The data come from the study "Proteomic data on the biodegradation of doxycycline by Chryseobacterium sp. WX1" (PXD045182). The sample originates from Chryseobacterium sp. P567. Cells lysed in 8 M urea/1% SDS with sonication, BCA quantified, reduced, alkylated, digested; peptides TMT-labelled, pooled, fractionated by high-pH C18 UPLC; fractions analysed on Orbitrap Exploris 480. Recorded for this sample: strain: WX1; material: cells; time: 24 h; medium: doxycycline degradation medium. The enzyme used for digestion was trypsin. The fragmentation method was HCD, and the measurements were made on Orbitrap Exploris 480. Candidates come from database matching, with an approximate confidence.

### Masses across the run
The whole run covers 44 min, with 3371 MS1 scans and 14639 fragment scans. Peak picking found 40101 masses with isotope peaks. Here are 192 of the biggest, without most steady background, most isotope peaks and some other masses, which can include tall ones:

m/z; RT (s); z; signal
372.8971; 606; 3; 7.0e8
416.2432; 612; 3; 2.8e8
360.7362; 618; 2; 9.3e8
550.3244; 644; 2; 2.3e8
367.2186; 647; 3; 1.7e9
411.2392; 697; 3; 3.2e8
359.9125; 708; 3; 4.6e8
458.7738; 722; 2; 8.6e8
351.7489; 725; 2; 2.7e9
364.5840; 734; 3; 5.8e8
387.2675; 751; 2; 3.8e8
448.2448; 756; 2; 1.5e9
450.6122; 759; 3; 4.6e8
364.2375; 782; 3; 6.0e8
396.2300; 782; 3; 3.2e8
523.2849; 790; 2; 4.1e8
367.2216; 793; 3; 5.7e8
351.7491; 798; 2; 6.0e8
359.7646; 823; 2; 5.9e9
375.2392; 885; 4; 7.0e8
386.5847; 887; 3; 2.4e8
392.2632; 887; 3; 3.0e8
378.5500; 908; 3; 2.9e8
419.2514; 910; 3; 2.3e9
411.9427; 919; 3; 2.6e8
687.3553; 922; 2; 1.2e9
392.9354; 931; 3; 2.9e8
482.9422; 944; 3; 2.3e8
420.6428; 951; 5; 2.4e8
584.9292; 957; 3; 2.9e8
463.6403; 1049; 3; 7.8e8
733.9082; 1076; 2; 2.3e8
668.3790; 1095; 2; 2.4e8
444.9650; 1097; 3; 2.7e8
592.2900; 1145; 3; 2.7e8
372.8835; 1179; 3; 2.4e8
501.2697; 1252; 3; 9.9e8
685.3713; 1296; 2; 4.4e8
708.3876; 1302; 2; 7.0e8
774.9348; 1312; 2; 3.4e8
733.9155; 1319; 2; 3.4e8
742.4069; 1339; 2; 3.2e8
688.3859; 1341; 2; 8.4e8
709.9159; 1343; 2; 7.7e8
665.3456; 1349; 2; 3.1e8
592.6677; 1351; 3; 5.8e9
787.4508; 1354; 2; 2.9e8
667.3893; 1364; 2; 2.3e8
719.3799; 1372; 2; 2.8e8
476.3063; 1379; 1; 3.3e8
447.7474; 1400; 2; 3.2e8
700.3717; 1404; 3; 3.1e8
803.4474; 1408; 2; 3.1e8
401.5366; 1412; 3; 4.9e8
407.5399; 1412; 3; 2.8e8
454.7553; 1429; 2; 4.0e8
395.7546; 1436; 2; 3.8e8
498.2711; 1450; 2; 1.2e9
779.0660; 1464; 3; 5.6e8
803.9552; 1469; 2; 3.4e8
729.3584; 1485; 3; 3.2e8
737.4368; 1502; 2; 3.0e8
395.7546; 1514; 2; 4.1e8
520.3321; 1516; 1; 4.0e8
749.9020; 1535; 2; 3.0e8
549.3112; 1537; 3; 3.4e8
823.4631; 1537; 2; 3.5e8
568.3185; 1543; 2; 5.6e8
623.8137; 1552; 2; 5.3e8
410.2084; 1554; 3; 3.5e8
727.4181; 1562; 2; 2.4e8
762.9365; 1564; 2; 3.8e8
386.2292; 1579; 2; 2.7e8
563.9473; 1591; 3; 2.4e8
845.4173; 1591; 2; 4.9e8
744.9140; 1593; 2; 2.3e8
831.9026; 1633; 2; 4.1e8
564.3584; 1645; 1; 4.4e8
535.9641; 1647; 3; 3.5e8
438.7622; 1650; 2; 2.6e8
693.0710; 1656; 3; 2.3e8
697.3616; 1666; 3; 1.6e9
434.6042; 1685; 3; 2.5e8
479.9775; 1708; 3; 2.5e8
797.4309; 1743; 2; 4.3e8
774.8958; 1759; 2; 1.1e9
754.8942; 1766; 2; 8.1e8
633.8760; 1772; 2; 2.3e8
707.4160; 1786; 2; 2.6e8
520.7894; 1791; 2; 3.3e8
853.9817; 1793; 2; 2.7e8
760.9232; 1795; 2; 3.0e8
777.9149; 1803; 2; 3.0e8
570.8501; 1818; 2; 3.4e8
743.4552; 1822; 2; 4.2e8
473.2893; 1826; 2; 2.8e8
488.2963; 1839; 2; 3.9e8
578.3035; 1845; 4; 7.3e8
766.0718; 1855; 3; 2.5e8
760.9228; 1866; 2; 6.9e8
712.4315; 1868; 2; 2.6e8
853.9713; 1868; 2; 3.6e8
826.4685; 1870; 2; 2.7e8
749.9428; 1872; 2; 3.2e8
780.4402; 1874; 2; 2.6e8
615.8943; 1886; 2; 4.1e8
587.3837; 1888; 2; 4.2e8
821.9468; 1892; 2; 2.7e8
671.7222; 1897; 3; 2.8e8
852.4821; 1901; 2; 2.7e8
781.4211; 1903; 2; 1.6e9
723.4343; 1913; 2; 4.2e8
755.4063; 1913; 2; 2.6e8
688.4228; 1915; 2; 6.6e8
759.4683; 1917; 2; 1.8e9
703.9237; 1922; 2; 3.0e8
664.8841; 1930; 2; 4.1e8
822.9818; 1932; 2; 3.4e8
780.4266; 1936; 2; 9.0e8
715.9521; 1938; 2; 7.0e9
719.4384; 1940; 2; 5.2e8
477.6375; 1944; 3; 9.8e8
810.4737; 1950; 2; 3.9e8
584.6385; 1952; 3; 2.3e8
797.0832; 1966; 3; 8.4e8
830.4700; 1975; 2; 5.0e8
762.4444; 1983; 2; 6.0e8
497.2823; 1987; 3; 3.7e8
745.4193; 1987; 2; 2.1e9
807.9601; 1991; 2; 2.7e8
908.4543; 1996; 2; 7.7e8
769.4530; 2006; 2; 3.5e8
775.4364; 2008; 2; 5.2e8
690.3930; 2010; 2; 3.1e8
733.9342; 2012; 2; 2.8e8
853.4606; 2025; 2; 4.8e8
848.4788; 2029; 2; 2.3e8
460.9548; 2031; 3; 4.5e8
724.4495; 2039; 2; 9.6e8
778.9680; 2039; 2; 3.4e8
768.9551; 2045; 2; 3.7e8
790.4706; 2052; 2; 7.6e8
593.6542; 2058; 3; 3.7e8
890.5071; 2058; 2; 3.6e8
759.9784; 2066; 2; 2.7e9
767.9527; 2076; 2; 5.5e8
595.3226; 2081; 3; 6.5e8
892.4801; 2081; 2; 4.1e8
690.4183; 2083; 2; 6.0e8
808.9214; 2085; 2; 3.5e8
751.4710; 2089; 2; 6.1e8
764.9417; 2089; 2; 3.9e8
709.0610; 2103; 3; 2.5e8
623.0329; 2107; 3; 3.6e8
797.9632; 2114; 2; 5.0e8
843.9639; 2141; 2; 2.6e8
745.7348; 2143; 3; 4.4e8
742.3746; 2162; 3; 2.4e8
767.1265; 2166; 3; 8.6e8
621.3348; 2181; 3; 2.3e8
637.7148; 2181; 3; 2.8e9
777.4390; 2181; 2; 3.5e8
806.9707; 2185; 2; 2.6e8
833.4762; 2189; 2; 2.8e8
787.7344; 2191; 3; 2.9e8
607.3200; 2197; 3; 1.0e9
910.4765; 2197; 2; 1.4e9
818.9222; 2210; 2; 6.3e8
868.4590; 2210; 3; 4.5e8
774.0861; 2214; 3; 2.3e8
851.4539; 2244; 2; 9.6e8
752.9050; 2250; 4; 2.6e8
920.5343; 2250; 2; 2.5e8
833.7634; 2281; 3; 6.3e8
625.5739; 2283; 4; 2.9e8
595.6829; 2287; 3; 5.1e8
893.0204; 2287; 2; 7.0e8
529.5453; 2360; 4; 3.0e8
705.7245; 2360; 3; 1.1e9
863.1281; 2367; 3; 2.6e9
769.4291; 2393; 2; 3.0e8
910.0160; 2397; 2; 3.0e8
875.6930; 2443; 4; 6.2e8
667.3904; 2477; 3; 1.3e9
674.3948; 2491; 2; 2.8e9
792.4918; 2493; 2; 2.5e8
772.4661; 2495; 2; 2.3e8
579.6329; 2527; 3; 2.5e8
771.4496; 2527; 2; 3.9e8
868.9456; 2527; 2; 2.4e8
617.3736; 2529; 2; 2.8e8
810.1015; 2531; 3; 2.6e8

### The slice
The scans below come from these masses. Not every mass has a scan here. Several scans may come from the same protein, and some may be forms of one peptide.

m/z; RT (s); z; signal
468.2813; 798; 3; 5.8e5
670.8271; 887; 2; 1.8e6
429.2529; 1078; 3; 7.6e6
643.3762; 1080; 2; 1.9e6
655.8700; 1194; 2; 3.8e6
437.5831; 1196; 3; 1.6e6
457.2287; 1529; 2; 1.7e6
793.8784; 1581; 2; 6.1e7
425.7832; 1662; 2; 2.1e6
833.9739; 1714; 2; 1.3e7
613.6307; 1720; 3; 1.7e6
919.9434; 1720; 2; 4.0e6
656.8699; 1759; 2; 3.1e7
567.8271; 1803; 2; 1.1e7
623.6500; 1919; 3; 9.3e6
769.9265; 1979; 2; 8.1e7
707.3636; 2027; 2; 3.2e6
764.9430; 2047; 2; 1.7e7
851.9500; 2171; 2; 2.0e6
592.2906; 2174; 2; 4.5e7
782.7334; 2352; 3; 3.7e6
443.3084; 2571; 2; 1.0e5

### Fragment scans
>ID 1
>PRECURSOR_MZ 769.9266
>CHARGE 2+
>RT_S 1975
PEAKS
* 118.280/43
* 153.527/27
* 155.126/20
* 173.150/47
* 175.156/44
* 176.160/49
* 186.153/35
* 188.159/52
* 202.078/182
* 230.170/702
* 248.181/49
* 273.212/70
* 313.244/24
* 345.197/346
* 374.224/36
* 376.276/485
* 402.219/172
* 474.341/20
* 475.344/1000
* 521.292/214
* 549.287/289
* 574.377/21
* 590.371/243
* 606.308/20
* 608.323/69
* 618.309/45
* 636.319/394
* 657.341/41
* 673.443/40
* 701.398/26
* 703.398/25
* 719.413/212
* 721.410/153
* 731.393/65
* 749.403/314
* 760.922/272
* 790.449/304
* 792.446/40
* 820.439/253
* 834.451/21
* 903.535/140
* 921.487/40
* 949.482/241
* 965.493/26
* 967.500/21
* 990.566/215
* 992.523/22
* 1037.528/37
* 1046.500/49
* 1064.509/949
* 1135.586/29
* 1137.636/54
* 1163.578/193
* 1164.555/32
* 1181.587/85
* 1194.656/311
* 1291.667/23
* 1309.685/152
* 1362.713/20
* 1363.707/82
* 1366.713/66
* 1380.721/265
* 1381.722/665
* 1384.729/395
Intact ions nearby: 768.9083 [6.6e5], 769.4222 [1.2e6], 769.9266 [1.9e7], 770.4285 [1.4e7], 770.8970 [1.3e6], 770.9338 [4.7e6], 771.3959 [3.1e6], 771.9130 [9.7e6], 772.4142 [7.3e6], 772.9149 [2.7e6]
Suggested sequence: [TMT6plex]-DGFSLAEDVK[TMT6plex] (99%)
Source protein: DNA-binding response regulator (AOB46_08200, A0A0N0ZXA0, Chryseobacterium indologenes)
Labelled peaks:
230.170 → tag ion
345.197 → b1+
374.224 → a2+
376.276 → y1+
402.219 → b2+
475.344 → y2+
521.292 → a3+
549.287 → b3+
590.371 → y3+
608.323 → a4+
618.309 → b4-H2O+
636.319 → b4+
701.398 → y4-H2O+
719.413 → y4+
721.410 → a5+
731.393 → b5-H2O+
749.403 → b5+
760.922 → p-H2O++
790.449 → y5+
792.446 → a6+
820.439 → b6+
903.535 → y6+
921.487 → a7+
949.482 → b7+
990.566 → y7+
1046.500 → b8-H2O+
1064.509 → b8+
1135.586 → a9+
1137.636 → y8+
1163.578 → b9+
1194.656 → y9+

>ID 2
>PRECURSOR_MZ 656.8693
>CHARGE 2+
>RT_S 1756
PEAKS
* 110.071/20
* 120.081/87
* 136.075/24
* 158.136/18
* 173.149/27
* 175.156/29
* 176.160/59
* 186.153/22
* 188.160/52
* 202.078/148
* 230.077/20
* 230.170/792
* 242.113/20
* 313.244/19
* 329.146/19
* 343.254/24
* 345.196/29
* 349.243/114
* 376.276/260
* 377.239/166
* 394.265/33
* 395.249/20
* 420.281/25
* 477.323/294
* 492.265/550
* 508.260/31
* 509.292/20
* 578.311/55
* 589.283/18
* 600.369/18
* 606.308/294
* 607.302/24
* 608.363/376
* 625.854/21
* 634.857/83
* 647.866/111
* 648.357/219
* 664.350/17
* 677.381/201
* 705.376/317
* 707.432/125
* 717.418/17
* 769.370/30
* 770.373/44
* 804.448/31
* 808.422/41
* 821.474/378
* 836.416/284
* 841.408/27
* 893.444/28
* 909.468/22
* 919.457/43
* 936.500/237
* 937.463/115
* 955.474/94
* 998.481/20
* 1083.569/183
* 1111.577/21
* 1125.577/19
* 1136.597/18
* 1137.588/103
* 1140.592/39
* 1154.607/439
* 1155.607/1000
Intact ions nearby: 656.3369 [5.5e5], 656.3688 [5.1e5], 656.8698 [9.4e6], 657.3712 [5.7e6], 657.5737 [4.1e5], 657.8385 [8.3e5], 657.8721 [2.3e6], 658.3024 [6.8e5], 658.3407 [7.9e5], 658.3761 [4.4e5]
Suggested sequence: [TMT6plex]-FDNVMTK[TMT6plex] (99%)
Source protein: Glycosyl transferase family 2 (AOB46_12805, A0A0N1KSG3, Chryseobacterium indologenes)
Labelled peaks:
120.081 → Imm-F
230.077 → internal DN
230.170 → tag ion
329.146 → internal DNV
349.243 → a1+
376.276 → y1+
377.239 → b1+
477.323 → y2+
492.265 → b2+
578.311 → a3+
589.283 → b3-NH3+
606.308 → b3+
608.363 → y3+
647.866 → p-H2O++
648.357 → p-NH3++
677.381 → a4+
705.376 → b4+
707.432 → y4+
804.448 → y5-NH3+
808.422 → a5+
821.474 → y5+
836.416 → b5+
909.468 → a6+
919.457 → b6-H2O+
936.500 → y6+
937.463 → b6+

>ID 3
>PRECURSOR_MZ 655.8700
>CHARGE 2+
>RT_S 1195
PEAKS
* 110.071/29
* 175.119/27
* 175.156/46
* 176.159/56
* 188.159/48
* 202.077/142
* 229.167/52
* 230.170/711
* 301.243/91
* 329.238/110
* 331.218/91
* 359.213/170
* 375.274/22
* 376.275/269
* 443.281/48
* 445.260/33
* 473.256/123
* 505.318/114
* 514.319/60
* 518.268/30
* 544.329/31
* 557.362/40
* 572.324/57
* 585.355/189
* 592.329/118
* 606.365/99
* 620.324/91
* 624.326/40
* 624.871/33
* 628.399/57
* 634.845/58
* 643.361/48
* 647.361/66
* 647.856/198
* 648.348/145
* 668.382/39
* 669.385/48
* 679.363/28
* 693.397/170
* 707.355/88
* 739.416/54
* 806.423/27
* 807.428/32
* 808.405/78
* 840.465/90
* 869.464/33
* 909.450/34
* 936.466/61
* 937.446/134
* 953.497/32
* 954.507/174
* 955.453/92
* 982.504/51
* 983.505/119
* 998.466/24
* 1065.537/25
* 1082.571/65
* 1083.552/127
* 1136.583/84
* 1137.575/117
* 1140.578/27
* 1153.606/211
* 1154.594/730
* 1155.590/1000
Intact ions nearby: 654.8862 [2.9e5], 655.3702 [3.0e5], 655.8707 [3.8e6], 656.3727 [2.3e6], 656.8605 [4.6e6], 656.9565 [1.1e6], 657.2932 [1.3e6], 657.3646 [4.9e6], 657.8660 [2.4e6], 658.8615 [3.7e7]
Suggested sequence: [TMT6plex]-VNEAYEK[TMT6plex] (90%)
Source protein: DNA recombination protein RmuC (EU348_12435, A0A411DNS2, Chryseobacterium indologenes)
Labelled peaks:
230.170 → tag ion
301.243 → a1+
329.238 → b1+
376.275 → y1+
443.281 → b2+
505.318 → y2+
544.329 → a3+
572.324 → b3+
643.361 → b4+
647.361 → p-NH3++
668.382 → y3+
739.416 → y4+
806.423 → b5+
982.504 → y6+

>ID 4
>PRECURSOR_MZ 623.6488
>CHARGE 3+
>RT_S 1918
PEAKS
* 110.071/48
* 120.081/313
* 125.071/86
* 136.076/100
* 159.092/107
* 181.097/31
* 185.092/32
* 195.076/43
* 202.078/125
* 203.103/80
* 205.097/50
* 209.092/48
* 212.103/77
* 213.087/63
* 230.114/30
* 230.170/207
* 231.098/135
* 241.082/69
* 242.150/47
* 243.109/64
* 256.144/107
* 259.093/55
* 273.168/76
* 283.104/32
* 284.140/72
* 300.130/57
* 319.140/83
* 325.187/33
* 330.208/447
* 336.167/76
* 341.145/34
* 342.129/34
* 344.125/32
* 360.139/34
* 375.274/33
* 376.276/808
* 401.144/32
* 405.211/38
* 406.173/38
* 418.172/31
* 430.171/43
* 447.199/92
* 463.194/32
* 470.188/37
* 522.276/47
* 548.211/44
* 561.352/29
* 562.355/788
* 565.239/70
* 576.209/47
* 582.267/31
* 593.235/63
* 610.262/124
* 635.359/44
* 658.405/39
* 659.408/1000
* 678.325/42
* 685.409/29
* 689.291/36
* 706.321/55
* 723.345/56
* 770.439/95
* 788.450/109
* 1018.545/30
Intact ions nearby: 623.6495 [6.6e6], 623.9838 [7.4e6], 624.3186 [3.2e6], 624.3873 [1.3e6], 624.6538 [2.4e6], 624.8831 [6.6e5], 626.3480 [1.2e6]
Suggested sequence: FGNQYLQTEEPWK[TMT6plex] (99%)
Source protein: Methionine--tRNA ligase (metG, A0A411DLZ0, Chryseobacterium indologenes)
Labelled peaks:
120.081 → Imm-F
136.076 → Imm-Y
159.092 → Imm-W
203.103 → internal TE-CO
205.097 → b2+
212.103 → internal QT-H2O
213.087 → internal TE-H2O
230.114 → internal QT
230.170 → tag ion
231.098 → internal TE
241.082 → internal EE-H2O
242.150 → internal LQ
243.109 → internal NQ
256.144 → internal PW-CO
259.093 → internal EE
273.168 → y2-NH3++
284.140 → internal PW
300.130 → internal GNQ
319.140 → b3+
330.208 → y3++
342.129 → internal TEE-H2O
360.139 → internal TEE
376.276 → y1+
405.211 → internal QYL
406.173 → internal NQY
430.171 → b4-NH3+
447.199 → b4+
463.194 → internal GNQY
562.355 → y2+
582.267 → a5+
593.235 → b5-NH3+
610.262 → b5+
659.408 → y3+
706.321 → b6-NH3+
723.345 → b6+
770.439 → y4-H2O+
788.450 → y4+
1018.545 → y6+

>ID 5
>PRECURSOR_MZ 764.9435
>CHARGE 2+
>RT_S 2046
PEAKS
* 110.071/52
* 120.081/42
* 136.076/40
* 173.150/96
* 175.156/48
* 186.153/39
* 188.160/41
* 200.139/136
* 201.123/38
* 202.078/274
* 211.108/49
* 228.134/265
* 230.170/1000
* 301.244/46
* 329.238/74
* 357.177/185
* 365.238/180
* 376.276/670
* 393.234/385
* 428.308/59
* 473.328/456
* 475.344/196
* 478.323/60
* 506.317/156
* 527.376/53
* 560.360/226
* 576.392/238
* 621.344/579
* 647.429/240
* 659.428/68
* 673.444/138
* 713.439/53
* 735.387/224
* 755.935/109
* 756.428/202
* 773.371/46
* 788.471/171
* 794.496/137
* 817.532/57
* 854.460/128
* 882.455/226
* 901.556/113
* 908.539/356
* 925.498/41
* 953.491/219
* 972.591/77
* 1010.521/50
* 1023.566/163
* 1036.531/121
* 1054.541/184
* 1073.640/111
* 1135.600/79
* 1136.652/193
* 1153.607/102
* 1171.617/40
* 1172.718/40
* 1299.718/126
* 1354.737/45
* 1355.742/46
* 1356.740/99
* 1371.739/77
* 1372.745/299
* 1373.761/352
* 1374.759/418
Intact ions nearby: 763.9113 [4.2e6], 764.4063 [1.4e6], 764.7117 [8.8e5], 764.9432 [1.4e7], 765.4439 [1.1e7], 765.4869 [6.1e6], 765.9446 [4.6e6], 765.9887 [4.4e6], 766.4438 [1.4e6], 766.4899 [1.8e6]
Suggested sequence: [TMT6plex]-YLDNFATVK[TMT6plex] (99%)
Source protein: Linear amide C-N hydrolase (EU348_04590, A0A411DJC6, Chryseobacterium indologenes)
Labelled peaks:
120.081 → Imm-F
136.076 → Imm-Y
201.123 → internal TV
230.170 → tag ion
365.238 → a1+
376.276 → y1+
393.234 → b1+
475.344 → y2+
478.323 → a2+
506.317 → b2+
576.392 → y3+
621.344 → b3+
647.429 → y4+
735.387 → b4+
755.935 → p-H2O++
756.428 → p-NH3++
794.496 → y5+
854.460 → a5+
882.455 → b5+
908.539 → y6+
925.498 → a6+
953.491 → b6+
1023.566 → y7+
1036.531 → b7-H2O+
1054.541 → b7+
1135.600 → b8-H2O+
1136.652 → y8+
1153.607 → b8+

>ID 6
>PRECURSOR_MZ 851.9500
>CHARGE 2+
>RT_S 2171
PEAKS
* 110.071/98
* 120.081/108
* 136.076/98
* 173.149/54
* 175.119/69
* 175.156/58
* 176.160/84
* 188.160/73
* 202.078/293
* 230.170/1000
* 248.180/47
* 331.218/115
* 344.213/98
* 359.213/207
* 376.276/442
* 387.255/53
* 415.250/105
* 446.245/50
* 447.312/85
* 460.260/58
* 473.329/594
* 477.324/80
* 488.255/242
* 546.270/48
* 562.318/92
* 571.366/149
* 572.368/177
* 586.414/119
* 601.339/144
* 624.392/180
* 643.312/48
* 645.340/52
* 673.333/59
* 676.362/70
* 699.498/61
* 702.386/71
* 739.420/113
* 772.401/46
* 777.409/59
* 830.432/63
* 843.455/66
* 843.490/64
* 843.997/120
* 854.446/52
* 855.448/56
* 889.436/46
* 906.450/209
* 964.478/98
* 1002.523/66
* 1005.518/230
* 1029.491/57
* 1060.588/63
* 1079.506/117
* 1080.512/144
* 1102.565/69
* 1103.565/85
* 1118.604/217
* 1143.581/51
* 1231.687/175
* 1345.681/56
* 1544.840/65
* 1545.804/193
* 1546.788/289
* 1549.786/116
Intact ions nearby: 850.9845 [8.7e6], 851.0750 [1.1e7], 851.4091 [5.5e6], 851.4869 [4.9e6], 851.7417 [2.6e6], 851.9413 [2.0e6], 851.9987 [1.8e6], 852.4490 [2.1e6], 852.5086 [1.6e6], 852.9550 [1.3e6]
Suggested sequence: [TMT6plex]-EEITFDDFTK[TMT6plex] (99%)
Source protein: Methionine--tRNA ligase (metG, A0A411DLZ0, Chryseobacterium indologenes)
Labelled peaks:
120.081 → Imm-F
230.170 → tag ion
331.218 → a1+
359.213 → b1+
376.276 → y1+
460.260 → a2+
477.324 → y2+
488.255 → b2+
601.339 → b3+
624.392 → y3+
702.386 → b4+
739.420 → y4+
854.446 → y5+
855.448 → y5+ isotope
964.478 → b6+
1079.506 → b7+
1080.512 → b7+ isotope
1102.565 → y7+
1103.565 → y7+ isotope

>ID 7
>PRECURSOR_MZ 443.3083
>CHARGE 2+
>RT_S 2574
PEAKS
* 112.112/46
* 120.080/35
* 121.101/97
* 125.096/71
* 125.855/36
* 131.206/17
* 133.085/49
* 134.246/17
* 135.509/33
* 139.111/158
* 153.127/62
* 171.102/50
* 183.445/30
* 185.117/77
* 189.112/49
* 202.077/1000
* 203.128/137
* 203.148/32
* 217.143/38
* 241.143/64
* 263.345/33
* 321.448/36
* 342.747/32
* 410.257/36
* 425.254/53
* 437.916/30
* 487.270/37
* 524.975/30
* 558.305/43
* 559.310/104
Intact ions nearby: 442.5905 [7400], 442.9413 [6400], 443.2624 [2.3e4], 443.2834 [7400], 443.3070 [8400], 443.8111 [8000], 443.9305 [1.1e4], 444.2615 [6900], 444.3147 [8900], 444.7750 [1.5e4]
Suggested sequence: not identified

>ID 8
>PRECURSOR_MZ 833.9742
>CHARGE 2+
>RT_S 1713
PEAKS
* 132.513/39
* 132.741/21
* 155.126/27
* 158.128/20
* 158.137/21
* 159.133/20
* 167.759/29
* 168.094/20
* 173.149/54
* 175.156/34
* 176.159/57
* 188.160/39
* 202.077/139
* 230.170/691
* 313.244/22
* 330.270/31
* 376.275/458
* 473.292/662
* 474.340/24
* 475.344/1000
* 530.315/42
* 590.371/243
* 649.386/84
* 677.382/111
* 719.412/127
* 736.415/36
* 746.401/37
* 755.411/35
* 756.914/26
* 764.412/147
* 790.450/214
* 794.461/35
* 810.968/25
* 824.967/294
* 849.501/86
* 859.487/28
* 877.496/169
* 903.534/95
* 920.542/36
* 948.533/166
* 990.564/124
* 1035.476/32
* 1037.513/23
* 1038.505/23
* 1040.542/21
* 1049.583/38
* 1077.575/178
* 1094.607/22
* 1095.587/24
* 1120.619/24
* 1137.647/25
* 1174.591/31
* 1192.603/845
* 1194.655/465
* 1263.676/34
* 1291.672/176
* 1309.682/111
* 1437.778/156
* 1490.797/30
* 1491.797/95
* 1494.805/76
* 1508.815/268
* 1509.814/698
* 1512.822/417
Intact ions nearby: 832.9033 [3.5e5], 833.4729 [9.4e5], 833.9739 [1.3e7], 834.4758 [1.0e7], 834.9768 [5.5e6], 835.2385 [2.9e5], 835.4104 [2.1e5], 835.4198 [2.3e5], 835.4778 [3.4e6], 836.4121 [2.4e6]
Relative to scan 1, this peptide measures about 128.10 Da heavier. Recurring here: scan 1's y1+, y2+, y3+, y4+, y5+, y6+, y7+ and y9+. Moved by the same mass: that scan's b1+ to 473.292 (b2+ here), b2+ to 530.315 (b3+ here), b3+ to 677.382 (b4+ here), b4+ to 764.412 (b5+ here), b5+ to 877.496 (b6+ here).
Suggested sequence: K[TMT6plex]DGFSLAEDVK[TMT6plex] (90%); or [TMT6plex]-KDGFSLAEDVK[TMT6plex] (5%)
Too few site-determining ions to place the modification firmly.
Source protein: DNA-binding response regulator (AOB46_08200, A0A0N0ZXA0, Chryseobacterium indologenes)
Labelled peaks for the first candidate:
230.170 → tag ion
330.270 → a1+
376.275 → y1+
473.292 → b2+
475.344 → y2+
530.315 → b3+
590.371 → y3+
649.386 → a4+
677.382 → b4+
719.412 → y4+
736.415 → a5+
746.401 → b5-H2O+
764.412 → b5+
790.450 → y5+
824.967 → p-H2O++
849.501 → a6+
859.487 → b6-H2O+
877.496 → b6+
903.534 → y6+
920.542 → a7+
948.533 → b7+
990.564 → y7+
1049.583 → a8+
1077.575 → b8+
1174.591 → b9-H2O+
1192.603 → b9+
1194.655 → y9+
1263.676 → a10+
1291.672 → b10+
1309.682 → y10+

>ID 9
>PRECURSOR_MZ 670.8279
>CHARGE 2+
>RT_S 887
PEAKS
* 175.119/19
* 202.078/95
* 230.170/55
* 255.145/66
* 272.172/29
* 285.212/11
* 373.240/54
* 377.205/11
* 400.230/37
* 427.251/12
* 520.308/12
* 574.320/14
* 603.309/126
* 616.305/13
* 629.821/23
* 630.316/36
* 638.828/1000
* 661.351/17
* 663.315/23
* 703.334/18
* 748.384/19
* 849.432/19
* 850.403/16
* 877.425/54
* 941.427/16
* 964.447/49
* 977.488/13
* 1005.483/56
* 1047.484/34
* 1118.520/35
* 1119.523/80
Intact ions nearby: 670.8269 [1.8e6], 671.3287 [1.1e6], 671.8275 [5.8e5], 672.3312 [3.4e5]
Suggested sequence: [TMT6plex]-M[Oxidation]NFSSEQPR (90%)
Source protein: Ribokinase (EU348_05210, A0A411DJS6, Chryseobacterium indologenes)
Labelled peaks:
175.119 → y1+
230.170 → tag ion
255.145 → y2-NH3+
272.172 → y2+
377.205 → b1+
400.230 → y3+
427.251 → b2-CH4SO+
574.320 → b3-CH4SO+
616.305 → y5+
638.828 → p-CH4SO++
661.351 → b4-CH4SO+
703.334 → y6+
748.384 → b5-CH4SO+
850.403 → y7+
877.425 → b6-CH4SO+
941.427 → b6+
964.447 → y8+
1005.483 → b7-CH4SO+

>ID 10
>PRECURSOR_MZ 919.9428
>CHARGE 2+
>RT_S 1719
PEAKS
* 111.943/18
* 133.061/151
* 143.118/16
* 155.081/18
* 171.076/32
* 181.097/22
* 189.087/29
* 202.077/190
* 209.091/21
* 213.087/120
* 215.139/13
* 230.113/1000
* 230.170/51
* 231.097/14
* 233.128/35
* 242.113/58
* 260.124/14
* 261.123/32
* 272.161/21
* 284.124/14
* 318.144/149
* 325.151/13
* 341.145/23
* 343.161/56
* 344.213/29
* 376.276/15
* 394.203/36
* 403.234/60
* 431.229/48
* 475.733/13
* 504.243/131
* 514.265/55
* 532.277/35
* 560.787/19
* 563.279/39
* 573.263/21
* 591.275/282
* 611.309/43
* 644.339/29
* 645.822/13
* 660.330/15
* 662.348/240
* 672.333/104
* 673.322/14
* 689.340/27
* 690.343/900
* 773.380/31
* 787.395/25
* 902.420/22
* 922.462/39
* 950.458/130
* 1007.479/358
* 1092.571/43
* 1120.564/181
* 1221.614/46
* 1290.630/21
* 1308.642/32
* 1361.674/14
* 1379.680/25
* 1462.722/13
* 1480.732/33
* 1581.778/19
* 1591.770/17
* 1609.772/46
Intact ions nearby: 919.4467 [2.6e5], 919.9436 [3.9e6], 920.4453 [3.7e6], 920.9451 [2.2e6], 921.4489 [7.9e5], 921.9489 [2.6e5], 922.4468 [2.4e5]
Suggested sequence: [TMT6plex]-NC[Carbamidomethyl]SVPYGITSATEPN (99%)
Source protein: Linear amide C-N hydrolase (EU348_04590, A0A411DJC6, Chryseobacterium indologenes)
Labelled peaks:
133.061 → y1+
171.076 → internal TS-H2O
189.087 → internal TS
213.087 → y2-NH3+
215.139 → internal IT
230.113 → y2+
230.170 → tag ion
231.097 → internal TE
233.128 → internal PY-CO
242.113 → internal TSA-H2O
260.124 → internal TSA
261.123 → internal PY
272.161 → internal GIT
318.144 → internal PYG
341.145 → y3-H2O+
344.213 → b1+
431.229 → internal PYGI
504.243 → b2+
532.277 → internal PYGIT
563.279 → a3+
573.263 → b3-H2O+
591.275 → b3+
662.348 → a4+
672.333 → b4-H2O+
673.322 → b4-NH3+
690.343 → b4+
787.395 → b5+
922.462 → a6+
950.458 → b6+
1007.479 → b7+
1092.571 → a8+
1120.564 → b8+
1221.614 → b9+
1290.630 → b10-H2O+
1308.642 → b10+
1361.674 → b11-H2O+
1379.680 → b11+
1462.722 → b12-H2O+
1480.732 → b12+
1581.778 → a13+
1591.770 → b13-H2O+
1609.772 → b13+

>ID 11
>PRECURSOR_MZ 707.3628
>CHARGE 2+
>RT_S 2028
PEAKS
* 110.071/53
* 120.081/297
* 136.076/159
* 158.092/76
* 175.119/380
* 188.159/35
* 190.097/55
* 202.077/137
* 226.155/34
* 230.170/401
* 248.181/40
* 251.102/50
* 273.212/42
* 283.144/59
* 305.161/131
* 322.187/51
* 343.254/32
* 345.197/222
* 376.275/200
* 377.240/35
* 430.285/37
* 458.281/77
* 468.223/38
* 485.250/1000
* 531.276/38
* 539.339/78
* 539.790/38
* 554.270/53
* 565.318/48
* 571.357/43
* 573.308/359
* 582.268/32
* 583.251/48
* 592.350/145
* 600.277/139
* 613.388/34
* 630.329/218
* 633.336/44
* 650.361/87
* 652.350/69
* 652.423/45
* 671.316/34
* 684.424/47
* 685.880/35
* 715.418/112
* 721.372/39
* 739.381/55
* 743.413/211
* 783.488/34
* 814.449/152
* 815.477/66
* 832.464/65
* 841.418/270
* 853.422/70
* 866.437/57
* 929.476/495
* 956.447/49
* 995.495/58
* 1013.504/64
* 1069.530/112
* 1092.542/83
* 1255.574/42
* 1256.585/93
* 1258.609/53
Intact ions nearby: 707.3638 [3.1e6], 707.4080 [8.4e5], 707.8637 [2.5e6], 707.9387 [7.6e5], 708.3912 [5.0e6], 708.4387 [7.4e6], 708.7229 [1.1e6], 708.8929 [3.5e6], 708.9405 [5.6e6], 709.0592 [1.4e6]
Suggested sequence: [TMT6plex]-DLDGIAN[Deamidated]YFR (99%)
Source protein: Ferritin (EG352_17660, A0AAD1DX14, Chryseobacterium indologenes)
Labelled peaks:
120.081 → Imm-F
136.076 → Imm-Y
158.092 → y1-NH3+
175.119 → y1+
230.170 → tag ion
305.161 → y2-NH3+
322.187 → y2+
345.197 → b1+
430.285 → a2+
458.281 → b2+
468.223 → y3-NH3+
485.250 → y3+
573.308 → b3+
582.268 → y4-H2O+
583.251 → y4-NH3+
600.277 → y4+
630.329 → b4+
671.316 → y5+
715.418 → a5+
743.413 → b5+
814.449 → b6+
841.418 → y7+
929.476 → b7+
956.447 → y8+
1069.530 → y9+
1092.542 → b8+

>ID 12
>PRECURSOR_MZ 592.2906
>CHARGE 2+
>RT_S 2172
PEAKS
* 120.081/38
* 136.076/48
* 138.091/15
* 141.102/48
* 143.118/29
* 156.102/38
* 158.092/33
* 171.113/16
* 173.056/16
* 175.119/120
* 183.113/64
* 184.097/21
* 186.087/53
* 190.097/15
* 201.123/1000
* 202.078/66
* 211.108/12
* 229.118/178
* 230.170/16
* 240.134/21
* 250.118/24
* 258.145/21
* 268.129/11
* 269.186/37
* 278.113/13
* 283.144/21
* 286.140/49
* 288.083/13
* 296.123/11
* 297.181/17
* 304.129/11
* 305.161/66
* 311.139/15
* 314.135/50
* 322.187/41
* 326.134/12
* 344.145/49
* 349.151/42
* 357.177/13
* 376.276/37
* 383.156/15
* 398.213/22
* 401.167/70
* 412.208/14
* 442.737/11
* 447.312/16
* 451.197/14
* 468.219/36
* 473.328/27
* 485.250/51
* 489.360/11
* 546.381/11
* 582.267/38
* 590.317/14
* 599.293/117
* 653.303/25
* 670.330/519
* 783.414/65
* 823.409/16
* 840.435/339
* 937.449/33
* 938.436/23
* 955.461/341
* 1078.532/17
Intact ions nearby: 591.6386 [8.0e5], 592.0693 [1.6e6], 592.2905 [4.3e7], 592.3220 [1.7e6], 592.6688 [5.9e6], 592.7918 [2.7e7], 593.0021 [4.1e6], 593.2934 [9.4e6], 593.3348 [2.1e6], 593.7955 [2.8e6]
Compared with scan 11, this peptide measures about 230.14 Da lighter. Shared peaks include that scan's y1+, y2+ and y3+.
Suggested sequence: DLDGIANYFR (99%)
Source protein: Ferritin (EG352_17660, A0AAD1DX14, Chryseobacterium indologenes)
Labelled peaks:
120.081 → Imm-F
136.076 → Imm-Y
143.118 → internal GI-CO
158.092 → y1-NH3+
171.113 → internal GI
173.056 → internal DG
175.119 → y1+
186.087 → internal AN
201.123 → a2+
211.108 → b2-H2O+
229.118 → b2+
250.118 → internal NY-CO
278.113 → internal NY
283.144 → internal YF-CO
286.140 → internal LDG
305.161 → y2-NH3+
311.139 → internal YF
322.187 → y2+
326.134 → b3-H2O+
344.145 → b3+
349.151 → internal ANY
357.177 → internal DGIA
383.156 → b4-H2O+
401.167 → b4+
412.208 → y7-NH3++
468.219 → y3-NH3+
485.250 → y3+
582.267 → y4-NH3+
599.293 → y4+
653.303 → y5-NH3+
670.330 → y5+
783.414 → y6+
823.409 → y7-NH3+
840.435 → y7+
937.449 → y8-H2O+
938.436 → y8-NH3+
955.461 → y8+

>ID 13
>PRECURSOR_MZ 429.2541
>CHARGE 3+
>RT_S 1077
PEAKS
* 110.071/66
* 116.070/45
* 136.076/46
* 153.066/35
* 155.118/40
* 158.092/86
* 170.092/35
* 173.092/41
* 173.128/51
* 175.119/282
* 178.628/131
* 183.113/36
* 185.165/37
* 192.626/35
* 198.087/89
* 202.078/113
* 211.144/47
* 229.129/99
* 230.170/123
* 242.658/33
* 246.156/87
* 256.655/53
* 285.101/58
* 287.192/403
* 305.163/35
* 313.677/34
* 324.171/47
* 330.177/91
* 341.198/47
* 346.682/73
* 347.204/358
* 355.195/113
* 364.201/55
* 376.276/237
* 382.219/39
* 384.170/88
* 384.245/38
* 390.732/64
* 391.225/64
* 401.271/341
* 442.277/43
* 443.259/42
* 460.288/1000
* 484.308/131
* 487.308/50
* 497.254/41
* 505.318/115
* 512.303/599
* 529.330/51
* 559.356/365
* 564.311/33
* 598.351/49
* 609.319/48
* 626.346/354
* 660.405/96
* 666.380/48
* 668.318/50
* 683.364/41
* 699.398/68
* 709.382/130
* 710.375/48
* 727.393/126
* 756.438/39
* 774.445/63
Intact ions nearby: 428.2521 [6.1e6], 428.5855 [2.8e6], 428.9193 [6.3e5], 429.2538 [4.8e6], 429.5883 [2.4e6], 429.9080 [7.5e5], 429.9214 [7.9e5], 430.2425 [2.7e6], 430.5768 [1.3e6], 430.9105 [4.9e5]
Suggested sequence: [TMT6plex]-GPQNTVITAR (99%)
Source protein: Linear amide C-N hydrolase (EU348_04590, A0A411DJC6, Chryseobacterium indologenes)
Labelled peaks:
158.092 → y1-NH3+
173.092 → internal TA
175.119 → y1+
229.129 → y2-NH3+
230.170 → tag ion
246.156 → y2+
287.192 → b1+
330.177 → y3-NH3+
347.204 → y3+
384.245 → b2+
442.277 → y4-H2O+
443.259 → y4-NH3+
460.288 → y4+
484.308 → a3+
512.303 → b3+
559.356 → y5+
598.351 → a4+
609.319 → b4-NH3+
626.346 → b4+
660.405 → y6+
699.398 → a5+
709.382 → b5-H2O+
727.393 → b5+
756.438 → y7-H2O+
774.445 → y7+

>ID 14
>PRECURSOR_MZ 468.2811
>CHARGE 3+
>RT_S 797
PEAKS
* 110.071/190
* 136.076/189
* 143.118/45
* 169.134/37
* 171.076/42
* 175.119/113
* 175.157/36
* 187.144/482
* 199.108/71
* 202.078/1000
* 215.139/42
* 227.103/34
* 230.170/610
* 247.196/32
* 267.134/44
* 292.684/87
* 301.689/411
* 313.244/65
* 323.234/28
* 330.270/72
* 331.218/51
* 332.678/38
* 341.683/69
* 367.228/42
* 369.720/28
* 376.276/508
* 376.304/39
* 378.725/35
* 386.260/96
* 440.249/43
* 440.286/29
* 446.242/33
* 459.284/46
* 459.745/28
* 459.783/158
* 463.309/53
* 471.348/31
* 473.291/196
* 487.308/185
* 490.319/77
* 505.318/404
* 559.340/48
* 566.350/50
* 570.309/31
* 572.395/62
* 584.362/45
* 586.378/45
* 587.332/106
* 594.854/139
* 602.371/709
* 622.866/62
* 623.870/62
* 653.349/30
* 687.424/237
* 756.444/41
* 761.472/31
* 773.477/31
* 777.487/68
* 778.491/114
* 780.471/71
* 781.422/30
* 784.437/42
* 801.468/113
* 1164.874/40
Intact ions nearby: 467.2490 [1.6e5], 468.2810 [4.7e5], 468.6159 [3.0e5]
Suggested sequence: TIK[TMT6plex]DNPEK[TMT6plex] (99%)
Source protein: Methionine--tRNA ligase (metG, A0A411DLZ0, Chryseobacterium indologenes)
Labelled peaks:
187.144 → a2+
199.108 → internal PE-CO
215.139 → b2+
227.103 → internal PE
230.170 → tag ion
292.684 → y3-H2O++
301.689 → y3++
376.276 → y1+
471.348 → internal IK[TMT6plex]
473.291 → internal K[TMT6plex]D
487.308 → y2-H2O+
505.318 → y2+
572.395 → b3+
584.362 → y3-H2O+
586.378 → internal IK[TMT6plex]D
587.332 → internal K[TMT6plex]DN
594.854 → y6++
602.371 → y3+
687.424 → b4+
773.477 → a5+
784.437 → b5-NH3+
801.468 → b5+

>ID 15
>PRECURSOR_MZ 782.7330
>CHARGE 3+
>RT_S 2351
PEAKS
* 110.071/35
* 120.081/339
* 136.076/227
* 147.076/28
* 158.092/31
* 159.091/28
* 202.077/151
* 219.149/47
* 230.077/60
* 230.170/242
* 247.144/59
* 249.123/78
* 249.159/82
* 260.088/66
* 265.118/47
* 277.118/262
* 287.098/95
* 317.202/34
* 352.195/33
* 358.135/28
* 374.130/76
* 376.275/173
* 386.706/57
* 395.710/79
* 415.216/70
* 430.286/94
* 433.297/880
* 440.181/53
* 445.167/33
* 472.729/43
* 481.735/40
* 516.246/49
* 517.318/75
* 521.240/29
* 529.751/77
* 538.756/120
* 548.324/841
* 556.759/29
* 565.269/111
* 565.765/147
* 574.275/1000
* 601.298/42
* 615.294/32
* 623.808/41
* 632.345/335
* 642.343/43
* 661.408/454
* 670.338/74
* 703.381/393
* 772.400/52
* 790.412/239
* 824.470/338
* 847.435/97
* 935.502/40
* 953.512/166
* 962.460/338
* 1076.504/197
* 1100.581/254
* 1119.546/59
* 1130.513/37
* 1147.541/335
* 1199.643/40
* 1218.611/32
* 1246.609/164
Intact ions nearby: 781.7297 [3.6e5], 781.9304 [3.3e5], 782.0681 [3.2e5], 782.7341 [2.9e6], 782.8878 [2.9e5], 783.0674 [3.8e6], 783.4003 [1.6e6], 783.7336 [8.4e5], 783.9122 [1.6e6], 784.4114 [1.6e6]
Suggested sequence: [TMT6plex]-SISDASGDNAVFEYIDGK[TMT6plex] (99%)
Source protein: Linear amide C-N hydrolase (EU348_04590, A0A411DJC6, Chryseobacterium indologenes)
Labelled peaks:
120.081 → Imm-F
136.076 → Imm-Y
219.149 → internal VF-CO
230.077 → internal DN
230.170 → tag ion
247.144 → internal VF
249.123 → internal FE-CO
260.088 → internal SGD
277.118 → internal FE
287.098 → internal GDN
317.202 → b1+
358.135 → internal GDNA
374.130 → internal SGDN
376.275 → y1+
430.286 → b2+
433.297 → y2+
440.181 → internal FEY
517.318 → b3+
548.324 → y3+
632.345 → b4+
661.408 → y4+
703.381 → b5+
772.400 → b6-H2O+
790.412 → b6+
824.470 → y5+
847.435 → b7+
935.502 → y6-H2O+
953.512 → y6+
962.460 → b8+
1076.504 → b9+
1100.581 → y7+
1119.546 → a10+
1130.513 → b10-NH3+
1147.541 → b10+
1199.643 → y8+
1218.611 → a11+
1246.609 → b11+

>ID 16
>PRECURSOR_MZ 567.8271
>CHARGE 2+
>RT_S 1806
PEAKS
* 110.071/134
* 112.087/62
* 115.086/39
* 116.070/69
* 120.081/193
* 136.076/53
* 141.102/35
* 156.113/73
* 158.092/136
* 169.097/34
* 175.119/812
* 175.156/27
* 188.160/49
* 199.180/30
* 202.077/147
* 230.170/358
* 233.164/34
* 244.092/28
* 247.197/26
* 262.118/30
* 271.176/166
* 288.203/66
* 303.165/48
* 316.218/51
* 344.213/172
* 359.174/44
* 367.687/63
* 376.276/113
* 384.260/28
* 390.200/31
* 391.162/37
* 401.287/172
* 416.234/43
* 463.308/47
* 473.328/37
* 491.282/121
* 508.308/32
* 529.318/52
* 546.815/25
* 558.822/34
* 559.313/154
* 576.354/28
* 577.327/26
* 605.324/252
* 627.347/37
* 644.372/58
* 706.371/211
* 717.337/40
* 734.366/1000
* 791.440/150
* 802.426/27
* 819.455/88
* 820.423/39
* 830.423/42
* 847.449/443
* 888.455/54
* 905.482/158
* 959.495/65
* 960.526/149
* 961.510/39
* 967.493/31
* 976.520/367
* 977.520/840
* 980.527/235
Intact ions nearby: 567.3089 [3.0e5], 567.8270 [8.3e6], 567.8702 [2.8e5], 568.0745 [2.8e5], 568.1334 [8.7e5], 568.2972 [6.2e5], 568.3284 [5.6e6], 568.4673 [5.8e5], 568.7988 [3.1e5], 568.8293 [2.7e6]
Suggested sequence: [TMT6plex]-NFNEILR (50%); or [TMT6plex]-NFNEIIR (50%)
These differ only by I and L, which have the same mass.
Source protein: Alkyl hydroperoxide reductase C (EG352_11615, A0AAD0YWS0, Chryseobacterium indologenes)
Labelled peaks for the first candidate:
112.087 → Imm-R-NH3
120.081 → Imm-F
158.092 → y1-NH3+
175.119 → y1+
230.170 → tag ion
244.092 → internal NE
262.118 → internal FN
271.176 → y2-NH3+
288.203 → y2+
316.218 → a1+
344.213 → b1+
384.260 → y3-NH3+
391.162 → internal FNE
401.287 → y3+
491.282 → b2+
558.822 → p-H2O++
559.313 → p-NH3++
577.327 → a3+
605.324 → b3+
627.347 → y5-NH3+
644.372 → y5+
706.371 → a4+
717.337 → b4-NH3+
734.366 → b4+
791.440 → y6+
819.455 → a5+
830.423 → b5-NH3+
847.449 → b5+
960.526 → b6+

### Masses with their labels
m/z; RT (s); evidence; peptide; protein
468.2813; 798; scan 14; TIK[TMT6plex]DNPEK[TMT6plex]; metG
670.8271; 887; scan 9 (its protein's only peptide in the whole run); [TMT6plex]-M[Oxidation]NFSSEQPR; Ribokinase (A0A411DJS6) (rests on one peptide)
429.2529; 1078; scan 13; [TMT6plex]-GPQNTVITAR; Linear amide C-N hydrolase (A0A411DJC6)
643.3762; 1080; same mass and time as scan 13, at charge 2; [TMT6plex]-GPQNTVITAR; Linear amide C-N hydrolase (A0A411DJC6)
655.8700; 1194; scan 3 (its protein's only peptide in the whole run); [TMT6plex]-VNEAYEK[TMT6plex]; DNA recombination protein RmuC (A0A411DNS2) (rests on one peptide)
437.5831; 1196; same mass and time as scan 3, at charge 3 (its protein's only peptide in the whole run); [TMT6plex]-VNEAYEK[TMT6plex]; DNA recombination protein RmuC (A0A411DNS2) (rests on one peptide)
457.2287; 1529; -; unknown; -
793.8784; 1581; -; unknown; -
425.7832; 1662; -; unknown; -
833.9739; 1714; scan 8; K[TMT6plex]DGFSLAEDVK[TMT6plex] (site uncertain); DNA-binding response regulator (A0A0N0ZXA0)
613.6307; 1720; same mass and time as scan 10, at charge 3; [TMT6plex]-NC[Carbamidomethyl]SVPYGITSATEPN; Linear amide C-N hydrolase (A0A411DJC6)
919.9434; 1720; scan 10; [TMT6plex]-NC[Carbamidomethyl]SVPYGITSATEPN; Linear amide C-N hydrolase (A0A411DJC6)
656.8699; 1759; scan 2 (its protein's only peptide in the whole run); [TMT6plex]-FDNVMTK[TMT6plex]; Glycosyl transferase family 2 (A0A0N1KSG3) (rests on one peptide)
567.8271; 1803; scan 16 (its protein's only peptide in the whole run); [TMT6plex]-NFNEILR (I or L uncertain); Alkyl hydroperoxide reductase C (A0AAD0YWS0) (rests on one peptide)
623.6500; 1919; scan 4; FGNQYLQTEEPWK[TMT6plex]; metG
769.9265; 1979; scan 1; [TMT6plex]-DGFSLAEDVK[TMT6plex]; DNA-binding response regulator (A0A0N0ZXA0)
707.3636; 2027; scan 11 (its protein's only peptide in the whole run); [TMT6plex]-DLDGIAN[Deamidated]YFR; Ferritin (A0AAD1DX14) (rests on one peptide)
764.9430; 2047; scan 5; [TMT6plex]-YLDNFATVK[TMT6plex]; Linear amide C-N hydrolase (A0A411DJC6)
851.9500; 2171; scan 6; [TMT6plex]-EEITFDDFTK[TMT6plex]; metG
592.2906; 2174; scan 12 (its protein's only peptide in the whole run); DLDGIANYFR; Ferritin (A0AAD1DX14) (rests on one peptide)
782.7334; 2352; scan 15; [TMT6plex]-SISDASGDNAVFEYIDGK[TMT6plex]; Linear amide C-N hydrolase (A0A411DJC6)
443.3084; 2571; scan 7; unknown; -

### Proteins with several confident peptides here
- Scans 1 and 8: 2 peptides of DNA-binding response regulator (AOB46_08200, A0A0N0ZXA0, Chryseobacterium indologenes). These scans cover residues 59-69 of its 228 residues.
- Scans 4, 6 and 14: 3 peptides of Methionine--tRNA ligase (metG, A0A411DLZ0, Chryseobacterium indologenes). These scans cover residues 452-472 and 570-579 of its 678 residues.
- Scans 5, 10, 13 and 15: 4 peptides of Linear amide C-N hydrolase (EU348_04590, A0A411DJC6, Chryseobacterium indologenes). These scans cover residues 31-40, 130-138, 168-185 and 261-275 of its 349 residues.